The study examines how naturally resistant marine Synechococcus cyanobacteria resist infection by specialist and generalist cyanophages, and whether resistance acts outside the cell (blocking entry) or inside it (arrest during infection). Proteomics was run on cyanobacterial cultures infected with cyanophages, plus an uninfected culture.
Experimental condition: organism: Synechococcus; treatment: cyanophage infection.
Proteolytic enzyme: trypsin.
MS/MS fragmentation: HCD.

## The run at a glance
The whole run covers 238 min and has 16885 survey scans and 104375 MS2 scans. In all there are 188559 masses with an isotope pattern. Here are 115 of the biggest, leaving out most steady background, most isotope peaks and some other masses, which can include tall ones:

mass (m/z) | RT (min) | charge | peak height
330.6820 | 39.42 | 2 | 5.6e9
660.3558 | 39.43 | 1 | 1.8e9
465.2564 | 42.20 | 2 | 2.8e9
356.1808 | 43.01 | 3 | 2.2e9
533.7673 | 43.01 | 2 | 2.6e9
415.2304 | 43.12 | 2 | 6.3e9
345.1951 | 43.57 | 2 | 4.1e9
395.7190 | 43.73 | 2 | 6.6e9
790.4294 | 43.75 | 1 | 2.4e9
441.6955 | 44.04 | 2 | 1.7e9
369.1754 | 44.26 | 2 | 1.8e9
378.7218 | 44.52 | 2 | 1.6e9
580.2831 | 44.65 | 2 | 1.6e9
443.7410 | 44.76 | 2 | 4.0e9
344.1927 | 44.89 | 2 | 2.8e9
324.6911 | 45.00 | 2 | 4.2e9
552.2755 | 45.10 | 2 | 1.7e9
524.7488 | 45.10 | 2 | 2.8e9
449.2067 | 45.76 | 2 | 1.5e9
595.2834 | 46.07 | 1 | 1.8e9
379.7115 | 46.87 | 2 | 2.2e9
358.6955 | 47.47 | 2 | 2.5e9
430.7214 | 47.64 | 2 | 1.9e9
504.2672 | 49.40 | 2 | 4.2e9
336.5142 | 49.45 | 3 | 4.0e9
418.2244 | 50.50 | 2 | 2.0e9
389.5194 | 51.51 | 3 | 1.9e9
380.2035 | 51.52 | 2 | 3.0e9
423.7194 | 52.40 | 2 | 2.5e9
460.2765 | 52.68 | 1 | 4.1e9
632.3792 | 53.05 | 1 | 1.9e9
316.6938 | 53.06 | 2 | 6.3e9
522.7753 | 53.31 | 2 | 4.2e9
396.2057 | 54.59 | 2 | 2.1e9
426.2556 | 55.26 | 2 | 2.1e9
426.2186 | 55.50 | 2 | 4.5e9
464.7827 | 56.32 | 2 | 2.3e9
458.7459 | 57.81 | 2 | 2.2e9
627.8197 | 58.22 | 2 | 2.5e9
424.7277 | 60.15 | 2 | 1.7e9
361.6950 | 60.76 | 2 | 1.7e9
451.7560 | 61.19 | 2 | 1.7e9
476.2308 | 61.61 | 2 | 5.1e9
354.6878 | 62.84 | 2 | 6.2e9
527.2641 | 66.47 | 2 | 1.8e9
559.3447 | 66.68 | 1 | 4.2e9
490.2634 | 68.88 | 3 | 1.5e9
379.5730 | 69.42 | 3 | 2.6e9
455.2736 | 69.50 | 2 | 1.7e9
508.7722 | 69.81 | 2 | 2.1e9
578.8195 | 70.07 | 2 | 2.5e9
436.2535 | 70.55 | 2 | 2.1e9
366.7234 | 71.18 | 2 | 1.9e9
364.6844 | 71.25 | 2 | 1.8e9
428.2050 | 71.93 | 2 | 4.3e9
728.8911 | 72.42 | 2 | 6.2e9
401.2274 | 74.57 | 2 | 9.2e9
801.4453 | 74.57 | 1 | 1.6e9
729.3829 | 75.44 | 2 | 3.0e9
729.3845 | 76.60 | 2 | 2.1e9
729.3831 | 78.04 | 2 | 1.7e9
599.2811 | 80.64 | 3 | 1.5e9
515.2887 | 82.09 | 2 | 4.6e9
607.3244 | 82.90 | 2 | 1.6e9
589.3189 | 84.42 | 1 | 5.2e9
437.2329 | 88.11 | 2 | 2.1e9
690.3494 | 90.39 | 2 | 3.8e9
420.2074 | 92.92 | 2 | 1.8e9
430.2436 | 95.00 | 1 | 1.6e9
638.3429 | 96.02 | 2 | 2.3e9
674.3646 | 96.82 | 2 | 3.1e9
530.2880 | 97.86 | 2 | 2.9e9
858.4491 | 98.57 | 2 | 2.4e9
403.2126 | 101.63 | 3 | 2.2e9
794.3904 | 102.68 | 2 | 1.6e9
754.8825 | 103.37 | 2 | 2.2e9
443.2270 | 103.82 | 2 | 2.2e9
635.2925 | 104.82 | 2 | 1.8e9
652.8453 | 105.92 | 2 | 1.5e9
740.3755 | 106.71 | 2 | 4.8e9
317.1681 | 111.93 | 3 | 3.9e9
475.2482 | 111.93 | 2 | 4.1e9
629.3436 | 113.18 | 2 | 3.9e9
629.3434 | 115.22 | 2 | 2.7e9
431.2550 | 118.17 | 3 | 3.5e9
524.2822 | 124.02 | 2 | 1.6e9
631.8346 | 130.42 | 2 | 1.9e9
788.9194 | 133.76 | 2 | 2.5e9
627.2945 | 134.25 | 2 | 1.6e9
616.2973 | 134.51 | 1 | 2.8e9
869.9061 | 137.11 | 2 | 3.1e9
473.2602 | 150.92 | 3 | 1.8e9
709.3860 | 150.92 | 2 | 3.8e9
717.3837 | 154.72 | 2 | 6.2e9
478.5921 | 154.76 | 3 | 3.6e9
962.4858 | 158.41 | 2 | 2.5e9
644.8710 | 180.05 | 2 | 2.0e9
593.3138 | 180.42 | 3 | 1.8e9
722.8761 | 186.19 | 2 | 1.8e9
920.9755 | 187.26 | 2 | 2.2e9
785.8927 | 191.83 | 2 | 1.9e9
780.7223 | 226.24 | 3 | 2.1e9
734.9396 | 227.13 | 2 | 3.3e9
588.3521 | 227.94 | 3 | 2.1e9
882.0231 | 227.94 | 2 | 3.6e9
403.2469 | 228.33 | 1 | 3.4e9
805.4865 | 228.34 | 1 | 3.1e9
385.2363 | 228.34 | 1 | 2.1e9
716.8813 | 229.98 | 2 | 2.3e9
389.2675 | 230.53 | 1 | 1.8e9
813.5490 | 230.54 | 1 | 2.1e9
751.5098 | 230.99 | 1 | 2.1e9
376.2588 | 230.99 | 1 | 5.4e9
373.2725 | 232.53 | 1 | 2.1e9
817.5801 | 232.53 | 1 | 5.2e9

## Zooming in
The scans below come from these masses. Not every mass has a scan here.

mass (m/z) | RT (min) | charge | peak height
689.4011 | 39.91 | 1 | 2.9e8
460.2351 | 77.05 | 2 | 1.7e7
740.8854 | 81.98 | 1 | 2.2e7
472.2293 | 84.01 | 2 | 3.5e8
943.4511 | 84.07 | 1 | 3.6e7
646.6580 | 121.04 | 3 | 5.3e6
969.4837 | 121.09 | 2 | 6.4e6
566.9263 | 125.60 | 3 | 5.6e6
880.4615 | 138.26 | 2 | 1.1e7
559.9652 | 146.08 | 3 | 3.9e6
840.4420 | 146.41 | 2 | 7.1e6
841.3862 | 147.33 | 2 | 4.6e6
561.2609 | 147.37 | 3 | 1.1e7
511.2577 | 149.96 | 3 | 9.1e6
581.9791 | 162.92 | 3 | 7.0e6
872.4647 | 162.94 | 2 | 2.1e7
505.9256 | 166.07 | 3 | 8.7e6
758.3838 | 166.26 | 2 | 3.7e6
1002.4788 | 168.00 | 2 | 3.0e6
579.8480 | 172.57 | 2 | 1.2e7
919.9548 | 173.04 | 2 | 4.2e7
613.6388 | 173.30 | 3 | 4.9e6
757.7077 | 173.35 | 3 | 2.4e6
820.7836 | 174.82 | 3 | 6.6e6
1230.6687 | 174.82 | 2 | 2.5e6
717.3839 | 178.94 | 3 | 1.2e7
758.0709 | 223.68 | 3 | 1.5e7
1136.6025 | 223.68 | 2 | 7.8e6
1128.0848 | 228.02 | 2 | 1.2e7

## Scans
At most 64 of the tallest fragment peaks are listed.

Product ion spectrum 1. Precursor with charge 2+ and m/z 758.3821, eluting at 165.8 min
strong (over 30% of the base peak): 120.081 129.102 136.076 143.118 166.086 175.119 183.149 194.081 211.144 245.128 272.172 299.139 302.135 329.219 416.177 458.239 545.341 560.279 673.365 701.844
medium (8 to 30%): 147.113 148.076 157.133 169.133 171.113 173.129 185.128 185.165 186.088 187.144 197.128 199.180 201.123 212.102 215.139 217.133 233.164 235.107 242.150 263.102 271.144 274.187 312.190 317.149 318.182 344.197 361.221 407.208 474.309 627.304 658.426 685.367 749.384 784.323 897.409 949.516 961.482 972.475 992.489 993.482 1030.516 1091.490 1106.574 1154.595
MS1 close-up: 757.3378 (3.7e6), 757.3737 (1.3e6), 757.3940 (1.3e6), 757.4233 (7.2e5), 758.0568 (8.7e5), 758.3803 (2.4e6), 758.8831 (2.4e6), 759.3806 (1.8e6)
Best candidate: LPTLGHIDFDTMR
Estimated confidence: very high
Labelled peaks: 175.12 y1+, 120.08 imm F, 211.14 b2+, 183.15 a2+, 701.84 y12++, 1091.49 y9+, 749.38 precursor-H2O++, 312.19 b3+, 897.41 y7+, 784.32 y6+, 407.21 y3+

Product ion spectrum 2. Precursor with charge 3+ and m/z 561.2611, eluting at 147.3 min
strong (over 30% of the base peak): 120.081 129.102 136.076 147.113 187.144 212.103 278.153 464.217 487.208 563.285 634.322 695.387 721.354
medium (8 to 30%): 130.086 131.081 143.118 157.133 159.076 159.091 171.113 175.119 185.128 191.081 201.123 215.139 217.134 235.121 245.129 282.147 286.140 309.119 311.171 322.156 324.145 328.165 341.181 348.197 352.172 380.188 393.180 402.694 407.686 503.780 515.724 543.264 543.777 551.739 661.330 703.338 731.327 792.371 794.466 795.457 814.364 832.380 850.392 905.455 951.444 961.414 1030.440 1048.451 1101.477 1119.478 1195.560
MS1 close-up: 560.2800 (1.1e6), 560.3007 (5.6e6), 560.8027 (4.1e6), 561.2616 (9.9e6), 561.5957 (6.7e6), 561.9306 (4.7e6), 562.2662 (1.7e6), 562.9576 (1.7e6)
Best candidate: YWHPFTESAVADMK
Estimated confidence: very high
Labelled peaks: 278.15 y2+, 136.08 imm Y, 464.22 y4+, 563.29 y5+, 487.21 b3+, 721.35 y7+, 120.08 imm F, 634.32 y6+, 129.10 y1-H2O+, 147.11 y1+, 352.17 y7-H2O++, 324.15 int WH, 143.12 int AV-CO, 393.18 y3+, 286.14 int VAD, 814.36 b6-H2O+, 832.38 b6+, 171.11 int AV, 1030.44 b8-H2O+, 961.41 b7+, 159.09 imm W, 731.33 b5+, 515.72 b8-H2O++, 131.08 int SA-CO, 217.13 int PF-CO, 159.08 int SA, 407.69 b6-H2O++, 850.39 y8+, 1119.48 b9+, 130.09 y1-NH3+, 1101.48 b9-H2O+, 282.15 y5++, 1195.56 y11+, 322.16 a2+, 951.44 y9+, 245.13 int PF, 1048.45 b8+, 703.34 y7-H2O+

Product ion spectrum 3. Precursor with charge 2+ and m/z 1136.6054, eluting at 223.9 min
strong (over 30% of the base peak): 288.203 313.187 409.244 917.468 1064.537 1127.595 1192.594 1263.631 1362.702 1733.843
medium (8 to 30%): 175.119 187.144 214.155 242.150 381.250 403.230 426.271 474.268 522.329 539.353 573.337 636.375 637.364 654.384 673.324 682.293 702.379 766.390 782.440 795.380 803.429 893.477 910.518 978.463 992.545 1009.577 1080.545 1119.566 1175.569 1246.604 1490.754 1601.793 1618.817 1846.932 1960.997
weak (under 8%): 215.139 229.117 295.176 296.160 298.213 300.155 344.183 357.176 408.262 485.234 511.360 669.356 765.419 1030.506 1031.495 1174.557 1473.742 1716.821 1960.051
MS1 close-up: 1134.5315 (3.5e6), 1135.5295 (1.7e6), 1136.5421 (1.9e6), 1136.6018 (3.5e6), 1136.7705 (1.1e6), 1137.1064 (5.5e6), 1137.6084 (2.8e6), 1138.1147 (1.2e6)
Best candidate: QLALLDQQVAQFNTEVADLR
Estimated confidence: very high
Labelled peaks: 1263.63 y11+, 288.20 y2+, 1064.54 y9+, 1362.70 y12+, 1733.84 y15+, 313.19 b3+, 1192.59 y10+, 917.47 y8+, 409.24 b4-NH3+, 1127.60 precursor-H2O++, 474.27 y4+, 242.15 b2+, 426.27 b4+, 1490.75 y13+, 175.12 y1+, 1618.82 y14+, 1846.93 y16+, 522.33 b5-NH3+, 573.34 y5+, 992.55 b9-NH3+, 893.48 b8-NH3+, 403.23 y3+, 803.43 y7+, 636.38 b6-H2O+, 702.38 y6+, 1175.57 y10-NH3+, 214.16 a2+, 1601.79 y14-NH3+, 782.44 b7+, 539.35 b5+, 654.38 b6+, 1246.60 y11-NH3+, 300.16 int EVA, 511.36 a5+, 357.18 int LDQ, 1473.74 y13-NH3+, 298.21 int LAL, 296.16 b3-NH3+, 408.26 b4-H2O+, 1716.82 y15-NH3+, 229.12 int LD, 295.18 b3-H2O+, 765.42 b7-NH3+, 485.23 int LDQQ

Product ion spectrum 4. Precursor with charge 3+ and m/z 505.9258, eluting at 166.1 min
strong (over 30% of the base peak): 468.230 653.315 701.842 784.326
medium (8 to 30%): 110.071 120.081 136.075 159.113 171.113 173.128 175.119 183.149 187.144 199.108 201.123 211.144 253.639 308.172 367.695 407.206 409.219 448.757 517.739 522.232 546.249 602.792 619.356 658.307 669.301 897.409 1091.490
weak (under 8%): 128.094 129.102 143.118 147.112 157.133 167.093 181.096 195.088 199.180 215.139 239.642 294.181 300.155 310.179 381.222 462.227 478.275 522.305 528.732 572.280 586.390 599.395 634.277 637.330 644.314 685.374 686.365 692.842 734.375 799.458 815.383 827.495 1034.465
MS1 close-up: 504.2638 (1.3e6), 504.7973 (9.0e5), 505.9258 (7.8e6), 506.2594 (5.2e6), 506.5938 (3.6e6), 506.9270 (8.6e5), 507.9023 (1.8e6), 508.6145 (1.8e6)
The same neutral mass as scan 1, in a different charge state and at about the same time. Shared peaks include scan 1's b2+, y1+, y3+, y6+, y7+, y9+ and y12++.
Best candidate: LPTLGHIDFDTMR
Estimated confidence: very high
Labelled peaks: 468.23 y12+++, 653.32 y11++, 701.84 y12++, 784.33 y6+, 602.79 y10++, 897.41 y7+, 546.25 y9++, 669.30 y5+, 183.15 a2+, 407.21 y3+, 517.74 y8++, 120.08 imm F, 175.12 y1+, 211.14 b2+, 171.11 int LG, 1091.49 y9+, 187.14 int TL-CO, 199.11 int PT, 110.07 imm H, 409.22 int TLGH, 522.23 y4+, 308.17 int LGH, 619.36 b6+, 195.09 int GH, 692.84 y12-H2O++, 181.10 int PT-H2O, 143.12 int LG-CO, 310.18 b6++, 644.31 y11-H2O++, 1034.47 y8+, 294.18 b3-H2O+, 167.09 int GH-CO, 215.14 int TL

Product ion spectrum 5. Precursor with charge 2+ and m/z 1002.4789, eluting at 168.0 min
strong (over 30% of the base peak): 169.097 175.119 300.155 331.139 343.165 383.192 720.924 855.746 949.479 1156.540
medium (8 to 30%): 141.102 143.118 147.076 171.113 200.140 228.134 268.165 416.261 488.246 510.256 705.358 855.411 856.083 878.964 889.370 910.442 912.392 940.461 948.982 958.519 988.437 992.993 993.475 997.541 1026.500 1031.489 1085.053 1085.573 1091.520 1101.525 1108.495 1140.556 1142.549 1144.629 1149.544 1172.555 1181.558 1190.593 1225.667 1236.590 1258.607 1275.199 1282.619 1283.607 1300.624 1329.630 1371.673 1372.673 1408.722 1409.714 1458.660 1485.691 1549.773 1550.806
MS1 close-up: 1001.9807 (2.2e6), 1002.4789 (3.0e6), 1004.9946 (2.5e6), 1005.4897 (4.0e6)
Best candidate: unassigned

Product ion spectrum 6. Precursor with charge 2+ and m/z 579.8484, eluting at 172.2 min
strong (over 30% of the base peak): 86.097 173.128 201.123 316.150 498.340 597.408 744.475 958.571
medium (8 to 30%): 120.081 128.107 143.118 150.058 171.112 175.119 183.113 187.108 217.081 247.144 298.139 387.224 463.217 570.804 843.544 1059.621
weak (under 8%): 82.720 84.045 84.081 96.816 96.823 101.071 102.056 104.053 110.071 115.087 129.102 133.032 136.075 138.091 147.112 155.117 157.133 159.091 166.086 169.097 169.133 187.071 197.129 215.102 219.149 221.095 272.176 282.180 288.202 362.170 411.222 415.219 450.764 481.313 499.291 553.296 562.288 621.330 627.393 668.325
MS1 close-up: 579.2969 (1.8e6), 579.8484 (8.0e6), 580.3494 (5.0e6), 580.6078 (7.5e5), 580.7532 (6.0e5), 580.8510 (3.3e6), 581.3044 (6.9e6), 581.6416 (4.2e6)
Best candidate: VTDVFVPLIR
Estimated confidence: very high
Labelled peaks: 744.48 y6+, 958.57 y8+, 498.34 y4+, 86.10 imm L/I, 316.15 b3+, 173.13 a2+, 201.12 b2+, 597.41 y5+, 298.14 b3-H2O+, 120.08 imm F, 843.54 y7+, 175.12 y1+, 387.22 a4+, 187.11 int DV-CO, 1059.62 y9+, 183.11 b2-H2O+, 217.08 int TD, 247.14 int VF, 463.22 int TDVF, 562.29 b5+, 481.31 y4-NH3+, 415.22 b4+, 362.17 int DVF, 219.15 int VF-CO, 215.10 int DV, 288.20 y2+, 197.13 int VP, 169.13 int VP-CO

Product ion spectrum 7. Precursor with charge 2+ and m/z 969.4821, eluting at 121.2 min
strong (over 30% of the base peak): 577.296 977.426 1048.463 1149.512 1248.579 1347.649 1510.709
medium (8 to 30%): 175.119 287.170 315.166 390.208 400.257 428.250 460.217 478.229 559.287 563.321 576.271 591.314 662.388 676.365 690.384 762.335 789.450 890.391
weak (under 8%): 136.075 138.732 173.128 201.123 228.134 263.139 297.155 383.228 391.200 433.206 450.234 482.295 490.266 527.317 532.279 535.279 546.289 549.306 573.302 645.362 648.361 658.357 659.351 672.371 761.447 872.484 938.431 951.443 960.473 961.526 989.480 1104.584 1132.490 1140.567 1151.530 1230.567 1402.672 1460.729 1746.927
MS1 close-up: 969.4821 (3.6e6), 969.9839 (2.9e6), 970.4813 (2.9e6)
Best candidate: ISGGLYVVTASQGEGESQR
Estimated confidence: very high
Labelled peaks: 1149.51 y11+, 1248.58 y12+, 1347.65 y13+, 977.43 y9+, 1048.46 y10+, 1510.71 y14+, 315.17 b4+, 762.34 y7+, 576.27 y5+, 690.38 b7+, 591.31 b6+, 890.39 y8+, 400.26 a5+, 390.21 y3+, 428.25 b5+, 789.45 b8+, 662.39 a7+, 175.12 y1+, 287.17 a4+, 563.32 a6+, 136.08 imm Y, 672.37 b7-H2O+, 573.30 b6-H2O+, 960.47 precursor-H2O++, 297.16 b4-H2O+, 1132.49 y11-NH3+, 1230.57 y12-H2O+, 263.14 int YV, 201.12 b2+, 872.48 b9-H2O+, 228.13 int GGL, 1402.67 b15-NH3+, 173.13 a2+, 961.53 b10+

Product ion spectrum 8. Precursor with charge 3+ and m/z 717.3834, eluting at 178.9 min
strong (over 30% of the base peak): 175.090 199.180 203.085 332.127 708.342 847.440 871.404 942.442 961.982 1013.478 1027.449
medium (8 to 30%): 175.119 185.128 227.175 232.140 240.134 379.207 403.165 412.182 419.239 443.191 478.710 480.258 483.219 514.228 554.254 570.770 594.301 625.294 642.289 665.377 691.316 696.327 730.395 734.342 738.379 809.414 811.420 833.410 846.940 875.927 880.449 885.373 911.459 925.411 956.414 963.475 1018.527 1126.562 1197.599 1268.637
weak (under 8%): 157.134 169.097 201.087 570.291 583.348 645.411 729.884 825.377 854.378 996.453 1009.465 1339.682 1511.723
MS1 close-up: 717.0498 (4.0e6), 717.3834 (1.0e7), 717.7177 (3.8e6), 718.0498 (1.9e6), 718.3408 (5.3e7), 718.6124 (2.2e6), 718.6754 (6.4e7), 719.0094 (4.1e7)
Best candidate: LLTEAYENRDEVALIPFR at M+1
Estimated confidence: very high
Labelled peaks: 961.98 y16++, 708.34 b12-H2O++, 199.18 a2+, 847.44 y14++ iso1, 846.94 y14++, 811.42 y13++, 911.46 y15++, 227.18 b2+, 809.41 b14++, 419.24 y3+, 175.12 y1+, 665.38 y11++, 1018.53 y17++, 645.41 y5+, 729.88 y12++

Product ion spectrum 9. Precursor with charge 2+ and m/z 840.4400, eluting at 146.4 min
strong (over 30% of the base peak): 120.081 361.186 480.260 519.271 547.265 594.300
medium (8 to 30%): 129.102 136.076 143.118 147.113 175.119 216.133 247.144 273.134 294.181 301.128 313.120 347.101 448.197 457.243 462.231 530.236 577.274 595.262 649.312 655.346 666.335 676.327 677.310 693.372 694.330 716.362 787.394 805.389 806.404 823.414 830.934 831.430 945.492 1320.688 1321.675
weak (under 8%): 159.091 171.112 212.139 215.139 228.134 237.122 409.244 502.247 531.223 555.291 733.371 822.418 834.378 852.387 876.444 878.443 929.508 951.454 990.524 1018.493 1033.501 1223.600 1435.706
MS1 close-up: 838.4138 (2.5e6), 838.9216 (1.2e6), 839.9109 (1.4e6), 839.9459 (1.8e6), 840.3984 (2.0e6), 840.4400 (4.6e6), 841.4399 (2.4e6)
Best candidate: KTQ[Deamidated]PSFLTVVDSAER at M+1
Estimated confidence: low
Lower-ranked matches: KTQPSFLTVVDSAER at M+2 (very low)
The extra dalton could be deamidation or an isotope peak.
Labelled peaks under the best match: 120.08 imm F, 175.12 y1+, 1320.69 y12+, 831.43 precursor-NH3++, 830.93 precursor-H2O++, 462.23 y4+, 716.36 y13-H2O++, 676.33 y6+, 876.44 y8+, 212.14 b2-H2O+

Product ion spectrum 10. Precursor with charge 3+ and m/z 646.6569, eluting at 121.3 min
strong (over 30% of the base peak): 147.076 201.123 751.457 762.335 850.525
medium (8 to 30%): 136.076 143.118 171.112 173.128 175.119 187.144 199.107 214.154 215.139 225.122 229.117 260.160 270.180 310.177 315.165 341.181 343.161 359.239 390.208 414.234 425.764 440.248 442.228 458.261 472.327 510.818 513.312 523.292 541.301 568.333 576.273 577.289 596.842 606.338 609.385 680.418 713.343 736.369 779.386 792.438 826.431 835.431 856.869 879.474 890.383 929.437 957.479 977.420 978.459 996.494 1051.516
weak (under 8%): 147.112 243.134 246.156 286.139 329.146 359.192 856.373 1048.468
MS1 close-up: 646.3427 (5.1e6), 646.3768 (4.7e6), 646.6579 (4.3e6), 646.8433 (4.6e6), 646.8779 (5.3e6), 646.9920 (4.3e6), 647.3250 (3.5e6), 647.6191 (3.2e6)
The same neutral mass as scan 7, at another charge and at about the same time. Shared peaks include that scan's b4+, y1+, y3+, y5+, y7+, y8+, y9+ and y10+.
Best candidate: ISGGLYVVTASQGEGESQR
Estimated confidence: very high
Labelled peaks: 762.34 y7+, 201.12 b2+, 175.12 y1+, 136.08 imm Y, 576.27 y5+, 977.42 y9+, 173.13 a2+, 315.17 b4+, 390.21 y3+, 890.38 y8+, 1048.47 y10+

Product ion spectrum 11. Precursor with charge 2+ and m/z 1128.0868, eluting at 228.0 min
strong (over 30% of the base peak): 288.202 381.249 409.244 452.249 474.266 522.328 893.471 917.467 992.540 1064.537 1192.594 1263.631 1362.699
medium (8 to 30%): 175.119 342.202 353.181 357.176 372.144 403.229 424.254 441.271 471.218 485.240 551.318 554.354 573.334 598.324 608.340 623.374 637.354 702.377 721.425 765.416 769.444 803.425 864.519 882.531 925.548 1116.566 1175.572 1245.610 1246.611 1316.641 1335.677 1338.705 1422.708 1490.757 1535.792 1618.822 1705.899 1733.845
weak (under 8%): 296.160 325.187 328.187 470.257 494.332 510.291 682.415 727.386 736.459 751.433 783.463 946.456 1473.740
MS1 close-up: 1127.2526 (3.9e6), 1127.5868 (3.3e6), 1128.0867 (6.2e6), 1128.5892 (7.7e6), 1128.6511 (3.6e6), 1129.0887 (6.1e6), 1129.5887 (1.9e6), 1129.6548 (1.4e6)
Relative to scan 3, the neutral mass is about 17.04 Da lighter. Recurring here: that scan's y8+, y9+, y10+, y11+, y12+, y13+, y14+ and y15+. Shifted by that mass: that scan's b4+ to 409.24, b5+ to 522.33, b6+ to 637.35, b7+ to 765.42.
Best candidate: [Gln->pyro-Glu]-QLALLDQQVAQFNTEVADLR
Estimated confidence: very high
Labelled peaks: 1263.63 y11+, 409.24 b4+, 288.20 y2+, 522.33 b5+, 1064.54 y9+, 1192.59 y10+, 992.54 b9+, 1362.70 y12+, 917.47 y8+, 893.47 b8+, 381.25 a4+, 474.27 y4+, 573.33 y5+, 403.23 y3+, 1490.76 y13+, 1733.85 y15+, 637.35 b6+, 175.12 y1+, 803.43 y7+, 342.20 int LLD, 1246.61 y11-NH3+, 702.38 y6+, 765.42 b7+, 1338.71 b12+, 357.18 int LDQ, 1535.79 b14-H2O+, 1245.61 y11-H2O+, 1175.57 y10-NH3+, 471.22 int DQQV, 1618.82 y14+, 296.16 b3+, 1473.74 y13-NH3+, 470.26 int LLDQ, 494.33 a5+

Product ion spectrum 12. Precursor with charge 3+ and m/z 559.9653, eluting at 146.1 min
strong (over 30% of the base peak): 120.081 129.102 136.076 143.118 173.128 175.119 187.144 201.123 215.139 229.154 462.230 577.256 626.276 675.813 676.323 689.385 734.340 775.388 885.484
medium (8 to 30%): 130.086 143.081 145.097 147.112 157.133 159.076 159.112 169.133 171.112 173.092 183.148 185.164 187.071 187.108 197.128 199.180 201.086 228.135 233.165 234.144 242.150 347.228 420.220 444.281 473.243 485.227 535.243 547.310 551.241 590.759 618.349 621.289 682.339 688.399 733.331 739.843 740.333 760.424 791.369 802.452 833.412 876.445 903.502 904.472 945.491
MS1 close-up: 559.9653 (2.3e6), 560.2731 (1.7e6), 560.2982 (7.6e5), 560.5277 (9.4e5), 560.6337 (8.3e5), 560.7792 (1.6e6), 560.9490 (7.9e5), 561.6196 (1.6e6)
Best candidate: KTQPSFLTVVDSAER
Estimated confidence: very high
Labelled peaks: 676.32 y6+, 120.08 imm F, 577.26 y5+, 175.12 y1+, 462.23 y4+, 775.39 y7+, 885.48 b8-H2O+, 903.50 b8+, 876.45 y8+, 802.45 b7+, 228.14 b4++

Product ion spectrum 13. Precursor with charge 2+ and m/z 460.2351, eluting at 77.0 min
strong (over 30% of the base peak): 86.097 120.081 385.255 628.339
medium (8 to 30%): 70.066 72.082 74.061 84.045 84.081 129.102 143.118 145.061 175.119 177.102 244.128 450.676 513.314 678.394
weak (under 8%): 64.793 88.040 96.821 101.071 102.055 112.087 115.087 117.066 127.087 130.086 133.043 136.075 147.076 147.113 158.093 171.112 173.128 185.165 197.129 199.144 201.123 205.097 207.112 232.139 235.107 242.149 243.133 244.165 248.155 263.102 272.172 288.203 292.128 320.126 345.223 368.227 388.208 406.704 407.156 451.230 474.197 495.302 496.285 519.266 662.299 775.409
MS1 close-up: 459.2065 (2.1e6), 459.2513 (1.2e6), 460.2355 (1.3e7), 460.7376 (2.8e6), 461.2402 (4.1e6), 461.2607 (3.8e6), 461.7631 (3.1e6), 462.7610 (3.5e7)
Best candidate: SGFDQPLR
Estimated confidence: very high
Labelled peaks: 120.08 imm F, 86.10 imm L/I, 628.34 y5+, 385.26 y3+, 175.12 y1+, 513.31 y4+, 70.07 imm P, 145.06 b2+, 177.10 int GF-CO, 84.05 imm Q-NH3, 496.29 y4-NH3+, 117.07 a2+, 101.07 imm Q, 292.13 b3+, 775.41 y6+, 263.10 int FD, 388.21 y6++, 407.16 b4+, 495.30 y4-H2O+, 205.10 int GF, 158.09 y1-NH3+, 451.23 precursor-H2O++, 235.11 int FD-CO, 320.13 int GFD, 288.20 y2+, 88.04 imm D, 368.23 y3-NH3+, 112.09 imm R-NH3

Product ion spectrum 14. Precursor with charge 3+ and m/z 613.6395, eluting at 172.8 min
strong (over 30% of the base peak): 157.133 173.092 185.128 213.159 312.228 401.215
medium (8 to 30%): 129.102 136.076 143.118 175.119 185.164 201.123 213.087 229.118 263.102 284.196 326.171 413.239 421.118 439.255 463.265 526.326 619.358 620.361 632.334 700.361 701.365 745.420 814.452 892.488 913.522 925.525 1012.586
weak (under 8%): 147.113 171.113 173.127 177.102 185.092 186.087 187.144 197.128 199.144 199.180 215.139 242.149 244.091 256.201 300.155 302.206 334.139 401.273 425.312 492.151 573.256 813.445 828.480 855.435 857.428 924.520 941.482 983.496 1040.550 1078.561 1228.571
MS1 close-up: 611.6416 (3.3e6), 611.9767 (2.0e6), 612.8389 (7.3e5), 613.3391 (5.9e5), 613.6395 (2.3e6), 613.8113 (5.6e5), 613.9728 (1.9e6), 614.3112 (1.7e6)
Best candidate: AIVELSDEQDQPDLLPG
Estimated confidence: high
Labelled peaks: 173.09 y2+, 157.13 a2+, 185.13 b2+, 326.17 int PDL, 413.24 b4+, 284.20 b3+, 439.26 int PDLL, 526.33 b5+, 857.43 b8+, 1228.57 b11+, 256.20 a3+

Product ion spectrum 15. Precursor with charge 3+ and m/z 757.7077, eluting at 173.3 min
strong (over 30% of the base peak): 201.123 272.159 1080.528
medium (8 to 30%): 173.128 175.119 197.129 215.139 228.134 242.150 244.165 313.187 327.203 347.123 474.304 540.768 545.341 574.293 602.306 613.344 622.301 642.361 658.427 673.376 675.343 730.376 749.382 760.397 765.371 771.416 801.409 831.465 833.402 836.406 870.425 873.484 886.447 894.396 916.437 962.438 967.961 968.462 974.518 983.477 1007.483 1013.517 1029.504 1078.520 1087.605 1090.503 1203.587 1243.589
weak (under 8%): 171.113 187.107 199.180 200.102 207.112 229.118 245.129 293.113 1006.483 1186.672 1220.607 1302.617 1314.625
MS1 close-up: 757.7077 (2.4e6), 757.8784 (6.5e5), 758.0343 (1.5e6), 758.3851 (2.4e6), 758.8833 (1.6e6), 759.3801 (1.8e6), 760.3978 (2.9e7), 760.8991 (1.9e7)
Best candidate: EIN[Deamidated]GVDQLVSADLDATQQEPK
Estimated confidence: moderate
Lower-ranked matches: EINGVDQLVSADLDATQQEPK at M+1 (very low)
The extra dalton could be deamidation or an isotope peak.
Labelled peaks under the best match: 749.38 y14-NH3++, 916.44 y8+, 215.14 a2+, 730.38 y6+, 244.17 y2+, 801.41 y7+, 870.43 b8+, 1302.62 y12+, 187.11 y3++, 1006.48 y19-NH3++

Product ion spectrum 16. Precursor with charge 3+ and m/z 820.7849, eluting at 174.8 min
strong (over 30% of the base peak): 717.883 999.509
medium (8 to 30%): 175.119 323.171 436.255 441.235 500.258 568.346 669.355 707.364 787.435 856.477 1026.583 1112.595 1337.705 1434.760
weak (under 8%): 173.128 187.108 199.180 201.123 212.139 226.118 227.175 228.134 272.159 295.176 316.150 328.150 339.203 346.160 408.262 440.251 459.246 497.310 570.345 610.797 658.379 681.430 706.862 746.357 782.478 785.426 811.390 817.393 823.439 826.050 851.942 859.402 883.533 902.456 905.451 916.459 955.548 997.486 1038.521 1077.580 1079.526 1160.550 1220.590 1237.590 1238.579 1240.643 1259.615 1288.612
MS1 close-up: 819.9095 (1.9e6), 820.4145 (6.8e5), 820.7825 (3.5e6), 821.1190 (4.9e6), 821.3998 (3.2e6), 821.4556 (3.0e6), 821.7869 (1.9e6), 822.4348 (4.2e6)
Best candidate: [Acetyl]-TTTLKPTAVAPPQLPDQEELIR
Estimated confidence: very high
Labelled peaks: 717.88 y12++, 999.51 y8+, 1026.58 b10+, 1337.71 y11+, 323.17 int PPQ, 500.26 y8++, 436.26 int PPQL, 856.48 b8+, 669.36 y11++, 1434.76 y12+, 441.24 b4-H2O+, 1112.60 y9+, 787.44 y6+, 175.12 y1+, 328.15 b3-H2O+, 440.25 int PTAVA, 459.25 b4+, 955.55 b9+, 226.12 int PQ, 199.18 int LI-CO, 346.16 b3+, 272.16 int TAV, 1240.64 y10+, 902.46 y7+, 339.20 int PQL, 227.18 int LI

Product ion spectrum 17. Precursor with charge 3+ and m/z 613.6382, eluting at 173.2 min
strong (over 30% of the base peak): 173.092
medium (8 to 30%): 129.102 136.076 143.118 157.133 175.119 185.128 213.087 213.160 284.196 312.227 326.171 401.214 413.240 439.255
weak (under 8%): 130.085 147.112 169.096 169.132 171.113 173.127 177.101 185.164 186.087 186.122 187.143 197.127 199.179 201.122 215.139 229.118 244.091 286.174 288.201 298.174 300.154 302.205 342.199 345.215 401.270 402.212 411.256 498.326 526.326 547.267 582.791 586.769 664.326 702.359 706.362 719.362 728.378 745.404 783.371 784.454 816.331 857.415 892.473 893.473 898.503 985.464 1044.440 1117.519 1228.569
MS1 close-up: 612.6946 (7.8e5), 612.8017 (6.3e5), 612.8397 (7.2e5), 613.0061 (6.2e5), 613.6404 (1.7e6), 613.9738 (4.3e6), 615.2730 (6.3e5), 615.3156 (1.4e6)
The same precursor as scan 14 and at about the same time. Shared peaks include that scan's b2+, b3+, b4+, b5+, b8+, b11+ and y2+.
Best candidate: AIVELSDEQDQPDLLPG
Estimated confidence: very high
Labelled peaks: 173.09 y2+, 157.13 a2+, 326.17 int PDL, 185.13 b2+, 413.24 b4+, 439.26 int PDLL, 284.20 b3+, 526.33 b5+, 1228.57 b11+, 857.42 b8+, 342.20 int IVE, 286.17 y3+, 728.38 b7+, 498.33 a5+

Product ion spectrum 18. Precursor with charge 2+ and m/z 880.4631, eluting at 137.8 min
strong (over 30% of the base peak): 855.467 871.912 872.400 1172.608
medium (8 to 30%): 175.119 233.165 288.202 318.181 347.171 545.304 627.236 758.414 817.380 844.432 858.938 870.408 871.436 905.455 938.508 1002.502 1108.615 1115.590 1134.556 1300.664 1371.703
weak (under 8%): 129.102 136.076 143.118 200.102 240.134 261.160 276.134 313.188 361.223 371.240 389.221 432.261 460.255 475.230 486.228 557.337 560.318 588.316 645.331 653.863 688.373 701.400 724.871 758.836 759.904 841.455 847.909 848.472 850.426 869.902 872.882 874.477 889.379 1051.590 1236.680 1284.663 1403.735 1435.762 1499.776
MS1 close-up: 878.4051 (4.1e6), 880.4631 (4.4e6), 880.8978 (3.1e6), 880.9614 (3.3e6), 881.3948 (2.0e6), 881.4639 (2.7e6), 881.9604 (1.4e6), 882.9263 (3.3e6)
Best candidate: IFGAAQGLM[Oxidation]PGGVSSPVR
Estimated confidence: very high
Labelled peaks: 855.47 y9+, 1172.61 y12+, 1002.50 b10+, 175.12 y1+, 1300.66 y13+, 1108.62 y12-CH4SO+, 318.18 b3+, 545.30 y5+, 347.17 int FGAA, 938.51 y10-CH4SO+, 1371.70 y14+, 758.41 b8+, 233.17 a2+, 905.46 b9+, 1115.59 y11+, 389.22 b4+, 645.33 b7+, 371.24 y3+, 261.16 b2+, 432.26 a5+, 560.32 a6+, 460.26 b5+, 200.10 int AQ, 276.13 int FGA, 361.22 a4+, 588.32 b6+, 841.46 b9-CH4SO+, 1499.78 y16+, 701.40 y7+, 1051.59 y11-CH4SO+, 1435.76 y16-CH4SO+

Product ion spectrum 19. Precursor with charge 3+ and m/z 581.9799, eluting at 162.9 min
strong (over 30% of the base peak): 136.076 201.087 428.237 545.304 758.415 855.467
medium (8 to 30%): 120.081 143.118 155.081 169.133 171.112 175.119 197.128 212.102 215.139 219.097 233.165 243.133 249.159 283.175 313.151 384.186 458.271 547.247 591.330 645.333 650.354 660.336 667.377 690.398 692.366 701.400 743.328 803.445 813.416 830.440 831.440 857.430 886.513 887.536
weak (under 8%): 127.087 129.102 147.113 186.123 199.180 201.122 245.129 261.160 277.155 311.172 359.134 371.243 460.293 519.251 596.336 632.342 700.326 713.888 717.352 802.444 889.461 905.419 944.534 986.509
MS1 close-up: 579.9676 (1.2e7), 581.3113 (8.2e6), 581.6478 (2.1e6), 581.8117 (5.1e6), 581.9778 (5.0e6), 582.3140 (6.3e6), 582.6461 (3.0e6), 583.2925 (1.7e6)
Compared with scan 18, this peptide measures about 15.99 Da lighter. Recurring here: that scan's b2+, b7+, b8+, y1+, y3+, y5+, y7+ and y9+. Moved by the same mass: that scan's b9+ to 889.46, b10+ to 986.51.
Best candidate: IFGAAQGLMPGGVSSPVR
Estimated confidence: very high
Labelled peaks: 855.47 y9+, 428.24 y9++, 758.42 b8+, 545.30 y5+, 120.08 imm F, 645.33 b7+, 175.12 y1+, 701.40 y7+, 233.17 a2+, 212.10 int PGG, 458.27 y4+, 311.17 int PGGV, 986.51 b10+, 261.16 b2+, 186.12 y3++, 371.24 y3+, 889.46 b9+

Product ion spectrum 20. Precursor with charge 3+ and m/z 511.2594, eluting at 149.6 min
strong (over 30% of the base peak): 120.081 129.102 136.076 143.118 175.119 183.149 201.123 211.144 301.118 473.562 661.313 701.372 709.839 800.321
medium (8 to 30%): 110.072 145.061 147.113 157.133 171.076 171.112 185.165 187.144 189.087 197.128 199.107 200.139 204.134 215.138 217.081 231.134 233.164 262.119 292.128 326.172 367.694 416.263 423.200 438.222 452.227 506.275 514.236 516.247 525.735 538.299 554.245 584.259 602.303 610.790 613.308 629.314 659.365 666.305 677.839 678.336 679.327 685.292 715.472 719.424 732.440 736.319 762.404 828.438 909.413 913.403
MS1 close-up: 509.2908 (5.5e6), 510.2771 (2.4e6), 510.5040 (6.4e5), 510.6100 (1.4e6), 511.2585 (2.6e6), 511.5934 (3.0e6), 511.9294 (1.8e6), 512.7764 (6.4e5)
Against scan 4, this peptide measures about 16.00 Da heavier. Shared peaks include that scan's b2+ and y1+. Shifted by that mass, divided by the ion's charge: that scan's y3+ to 423.20, y5+ to 685.29, y6+ to 800.32, y7+ to 913.40, y8++ to 525.74.
Best candidate: LPTLGHIDFDTM[Oxidation]R
Estimated confidence: very high
Labelled peaks: 120.08 imm F, 473.56 y12+++, 175.12 y1+, 661.31 y11++, 183.15 a2+, 211.14 b2+, 800.32 y6+, 709.84 y12++, 629.31 y11-CH4SO++, 732.44 b7+, 610.79 y10++, 678.34 y12-CH4SO++ iso1, 110.07 imm H, 506.28 int PTLGH, 677.84 y12-CH4SO++, 554.25 y9++, 423.20 y3+, 525.74 y8++, 913.40 y7+, 685.29 y5+, 679.33 b12++

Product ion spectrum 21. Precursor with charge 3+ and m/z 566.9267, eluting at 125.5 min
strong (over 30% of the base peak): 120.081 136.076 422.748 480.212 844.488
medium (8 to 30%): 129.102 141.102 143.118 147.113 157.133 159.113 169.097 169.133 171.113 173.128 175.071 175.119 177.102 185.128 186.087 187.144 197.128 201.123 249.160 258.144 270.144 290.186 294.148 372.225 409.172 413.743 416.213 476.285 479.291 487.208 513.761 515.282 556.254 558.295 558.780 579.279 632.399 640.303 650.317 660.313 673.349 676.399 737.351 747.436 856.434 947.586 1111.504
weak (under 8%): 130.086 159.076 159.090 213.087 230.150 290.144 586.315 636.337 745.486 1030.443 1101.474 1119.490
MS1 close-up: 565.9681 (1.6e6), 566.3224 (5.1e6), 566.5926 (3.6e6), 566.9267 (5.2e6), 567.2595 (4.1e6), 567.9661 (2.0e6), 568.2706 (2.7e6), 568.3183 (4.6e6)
Best candidate: YWHPFTESAVADM[Oxidation]K at M+1
Estimated confidence: very high
Labelled peaks: 480.21 y4+, 136.08 imm Y, 120.08 imm F, 487.21 b3+, 579.28 y5+, 129.10 y1-H2O+, 294.15 y2+, 416.21 y4-CH4SO+, 515.28 y5-CH4SO+, 409.17 y3+, 673.35 y7-CH4SO+, 737.35 y7+, 650.32 y6+, 147.11 y1+, 258.14 y5-CH4SO++, 290.14 y5++, 130.09 y1-NH3+, 1119.49 b9+, 230.15 y2-CH4SO+, 1030.44 b8-H2O+, 1101.47 b9-H2O+, 159.09 imm W, 586.32 y6-CH4SO+

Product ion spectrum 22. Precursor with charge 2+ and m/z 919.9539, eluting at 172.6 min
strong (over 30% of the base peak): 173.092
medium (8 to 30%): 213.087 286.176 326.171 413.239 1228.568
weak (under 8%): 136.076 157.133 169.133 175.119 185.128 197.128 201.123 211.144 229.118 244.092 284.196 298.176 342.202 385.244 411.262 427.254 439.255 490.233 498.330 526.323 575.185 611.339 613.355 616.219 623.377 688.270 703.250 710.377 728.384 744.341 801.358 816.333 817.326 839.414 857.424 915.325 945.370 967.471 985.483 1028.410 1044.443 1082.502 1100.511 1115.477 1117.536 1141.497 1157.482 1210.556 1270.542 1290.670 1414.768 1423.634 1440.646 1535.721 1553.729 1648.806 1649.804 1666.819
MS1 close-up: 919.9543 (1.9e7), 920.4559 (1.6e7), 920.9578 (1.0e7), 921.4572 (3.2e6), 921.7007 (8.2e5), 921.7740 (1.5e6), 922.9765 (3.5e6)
Same neutral mass as scan 17, in a different charge state. Recurring here: that scan's b3+, b4+, b5+, b7+, b8+, b11+, y2+ and y3+.
Best candidate: AIVELSDEQDQPDLLPG
Estimated confidence: very high
Labelled peaks: 173.09 y2+, 1228.57 b11+, 213.09 int PD, 326.17 int PDL, 286.18 y3+, 413.24 b4+, 526.32 b5+, 1100.51 b10+, 857.42 b8+, 439.26 int PDLL, 185.13 b2+, 1440.65 b13+, 985.48 b9+, 1210.56 b11-H2O+, 284.20 b3+, 1553.73 b14+, 613.36 b6+, 157.13 a2+, 728.38 b7+, 229.12 int VE, 1666.82 b15+, 342.20 int IVE, 611.34 y6+, 839.41 b8-H2O+, 1082.50 b10-H2O+, 498.33 a5+, 1535.72 b14-H2O+, 244.09 int QD, 201.12 int LS, 710.38 b7-H2O+, 385.24 a4+, 1649.80 b15-H2O+ iso1, 211.14 int LP, 967.47 b9-H2O+, 1648.81 b15-H2O+

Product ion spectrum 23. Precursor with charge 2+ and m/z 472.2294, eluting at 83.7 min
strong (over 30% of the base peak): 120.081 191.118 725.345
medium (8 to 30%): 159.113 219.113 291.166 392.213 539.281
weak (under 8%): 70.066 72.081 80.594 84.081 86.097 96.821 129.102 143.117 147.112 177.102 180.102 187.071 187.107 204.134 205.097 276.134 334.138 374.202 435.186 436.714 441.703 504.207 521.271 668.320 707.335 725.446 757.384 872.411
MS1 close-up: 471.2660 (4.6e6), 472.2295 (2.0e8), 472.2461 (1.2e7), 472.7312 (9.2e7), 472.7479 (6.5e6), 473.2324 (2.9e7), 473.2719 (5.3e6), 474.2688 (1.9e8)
Best candidate: AFGEFTSGK
Estimated confidence: very high
Labelled peaks: 191.12 a2+, 120.08 imm F, 725.35 y7+, 219.11 b2+, 539.28 y5+, 291.17 y3+, 392.21 y4+, 436.71 y8++, 668.32 y6+, 205.10 int FG, 204.13 y2+, 276.13 b3+, 334.14 int FGE, 129.10 y1-H2O+, 872.41 y8+, 187.07 int GE, 187.11 y2-NH3+, 147.11 y1+, 435.19 int GEFT, 707.34 y7-H2O+, 84.08 imm K-NH3, 177.10 int FG-CO, 521.27 y5-H2O+, 374.20 y4-H2O+

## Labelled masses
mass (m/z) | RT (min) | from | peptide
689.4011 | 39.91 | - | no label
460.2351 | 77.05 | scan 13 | SGFDQPLR
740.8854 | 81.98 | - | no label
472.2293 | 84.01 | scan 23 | AFGEFTSGK
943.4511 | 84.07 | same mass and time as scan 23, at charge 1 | AFGEFTSGK
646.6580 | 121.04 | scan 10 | ISGGLYVVTASQGEGESQR
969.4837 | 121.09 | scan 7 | ISGGLYVVTASQGEGESQR
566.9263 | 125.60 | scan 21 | YWHPFTESAVADM[Oxidation]K at M+1
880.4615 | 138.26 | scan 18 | IFGAAQGLM[Oxidation]PGGVSSPVR
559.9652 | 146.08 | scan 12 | KTQPSFLTVVDSAER
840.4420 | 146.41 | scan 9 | KTQ[Deamidated]PSFLTVVDSAER at M+1 (only a guess)
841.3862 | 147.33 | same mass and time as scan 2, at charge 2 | YWHPFTESAVADMK
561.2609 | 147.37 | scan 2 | YWHPFTESAVADMK
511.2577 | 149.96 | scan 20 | LPTLGHIDFDTM[Oxidation]R
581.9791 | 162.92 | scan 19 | IFGAAQGLMPGGVSSPVR
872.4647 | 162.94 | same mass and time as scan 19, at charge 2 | IFGAAQGLMPGGVSSPVR
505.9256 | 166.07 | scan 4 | LPTLGHIDFDTMR
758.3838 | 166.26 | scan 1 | LPTLGHIDFDTMR
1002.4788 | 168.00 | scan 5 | no label
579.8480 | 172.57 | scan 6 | VTDVFVPLIR
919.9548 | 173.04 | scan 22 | AIVELSDEQDQPDLLPG
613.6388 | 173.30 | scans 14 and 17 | AIVELSDEQDQPDLLPG
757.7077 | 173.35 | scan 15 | EIN[Deamidated]GVDQLVSADLDATQQEPK (uncertain)
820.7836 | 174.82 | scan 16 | [Acetyl]-TTTLKPTAVAPPQLPDQEELIR
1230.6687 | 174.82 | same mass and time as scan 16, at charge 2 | [Acetyl]-TTTLKPTAVAPPQLPDQEELIR
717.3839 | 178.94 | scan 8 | LLTEAYENRDEVALIPFR at M+1
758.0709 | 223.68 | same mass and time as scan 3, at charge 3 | QLALLDQQVAQFNTEVADLR
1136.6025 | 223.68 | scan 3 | QLALLDQQVAQFNTEVADLR
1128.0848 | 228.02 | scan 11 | [Gln->pyro-Glu]-QLALLDQQVAQFNTEVADLR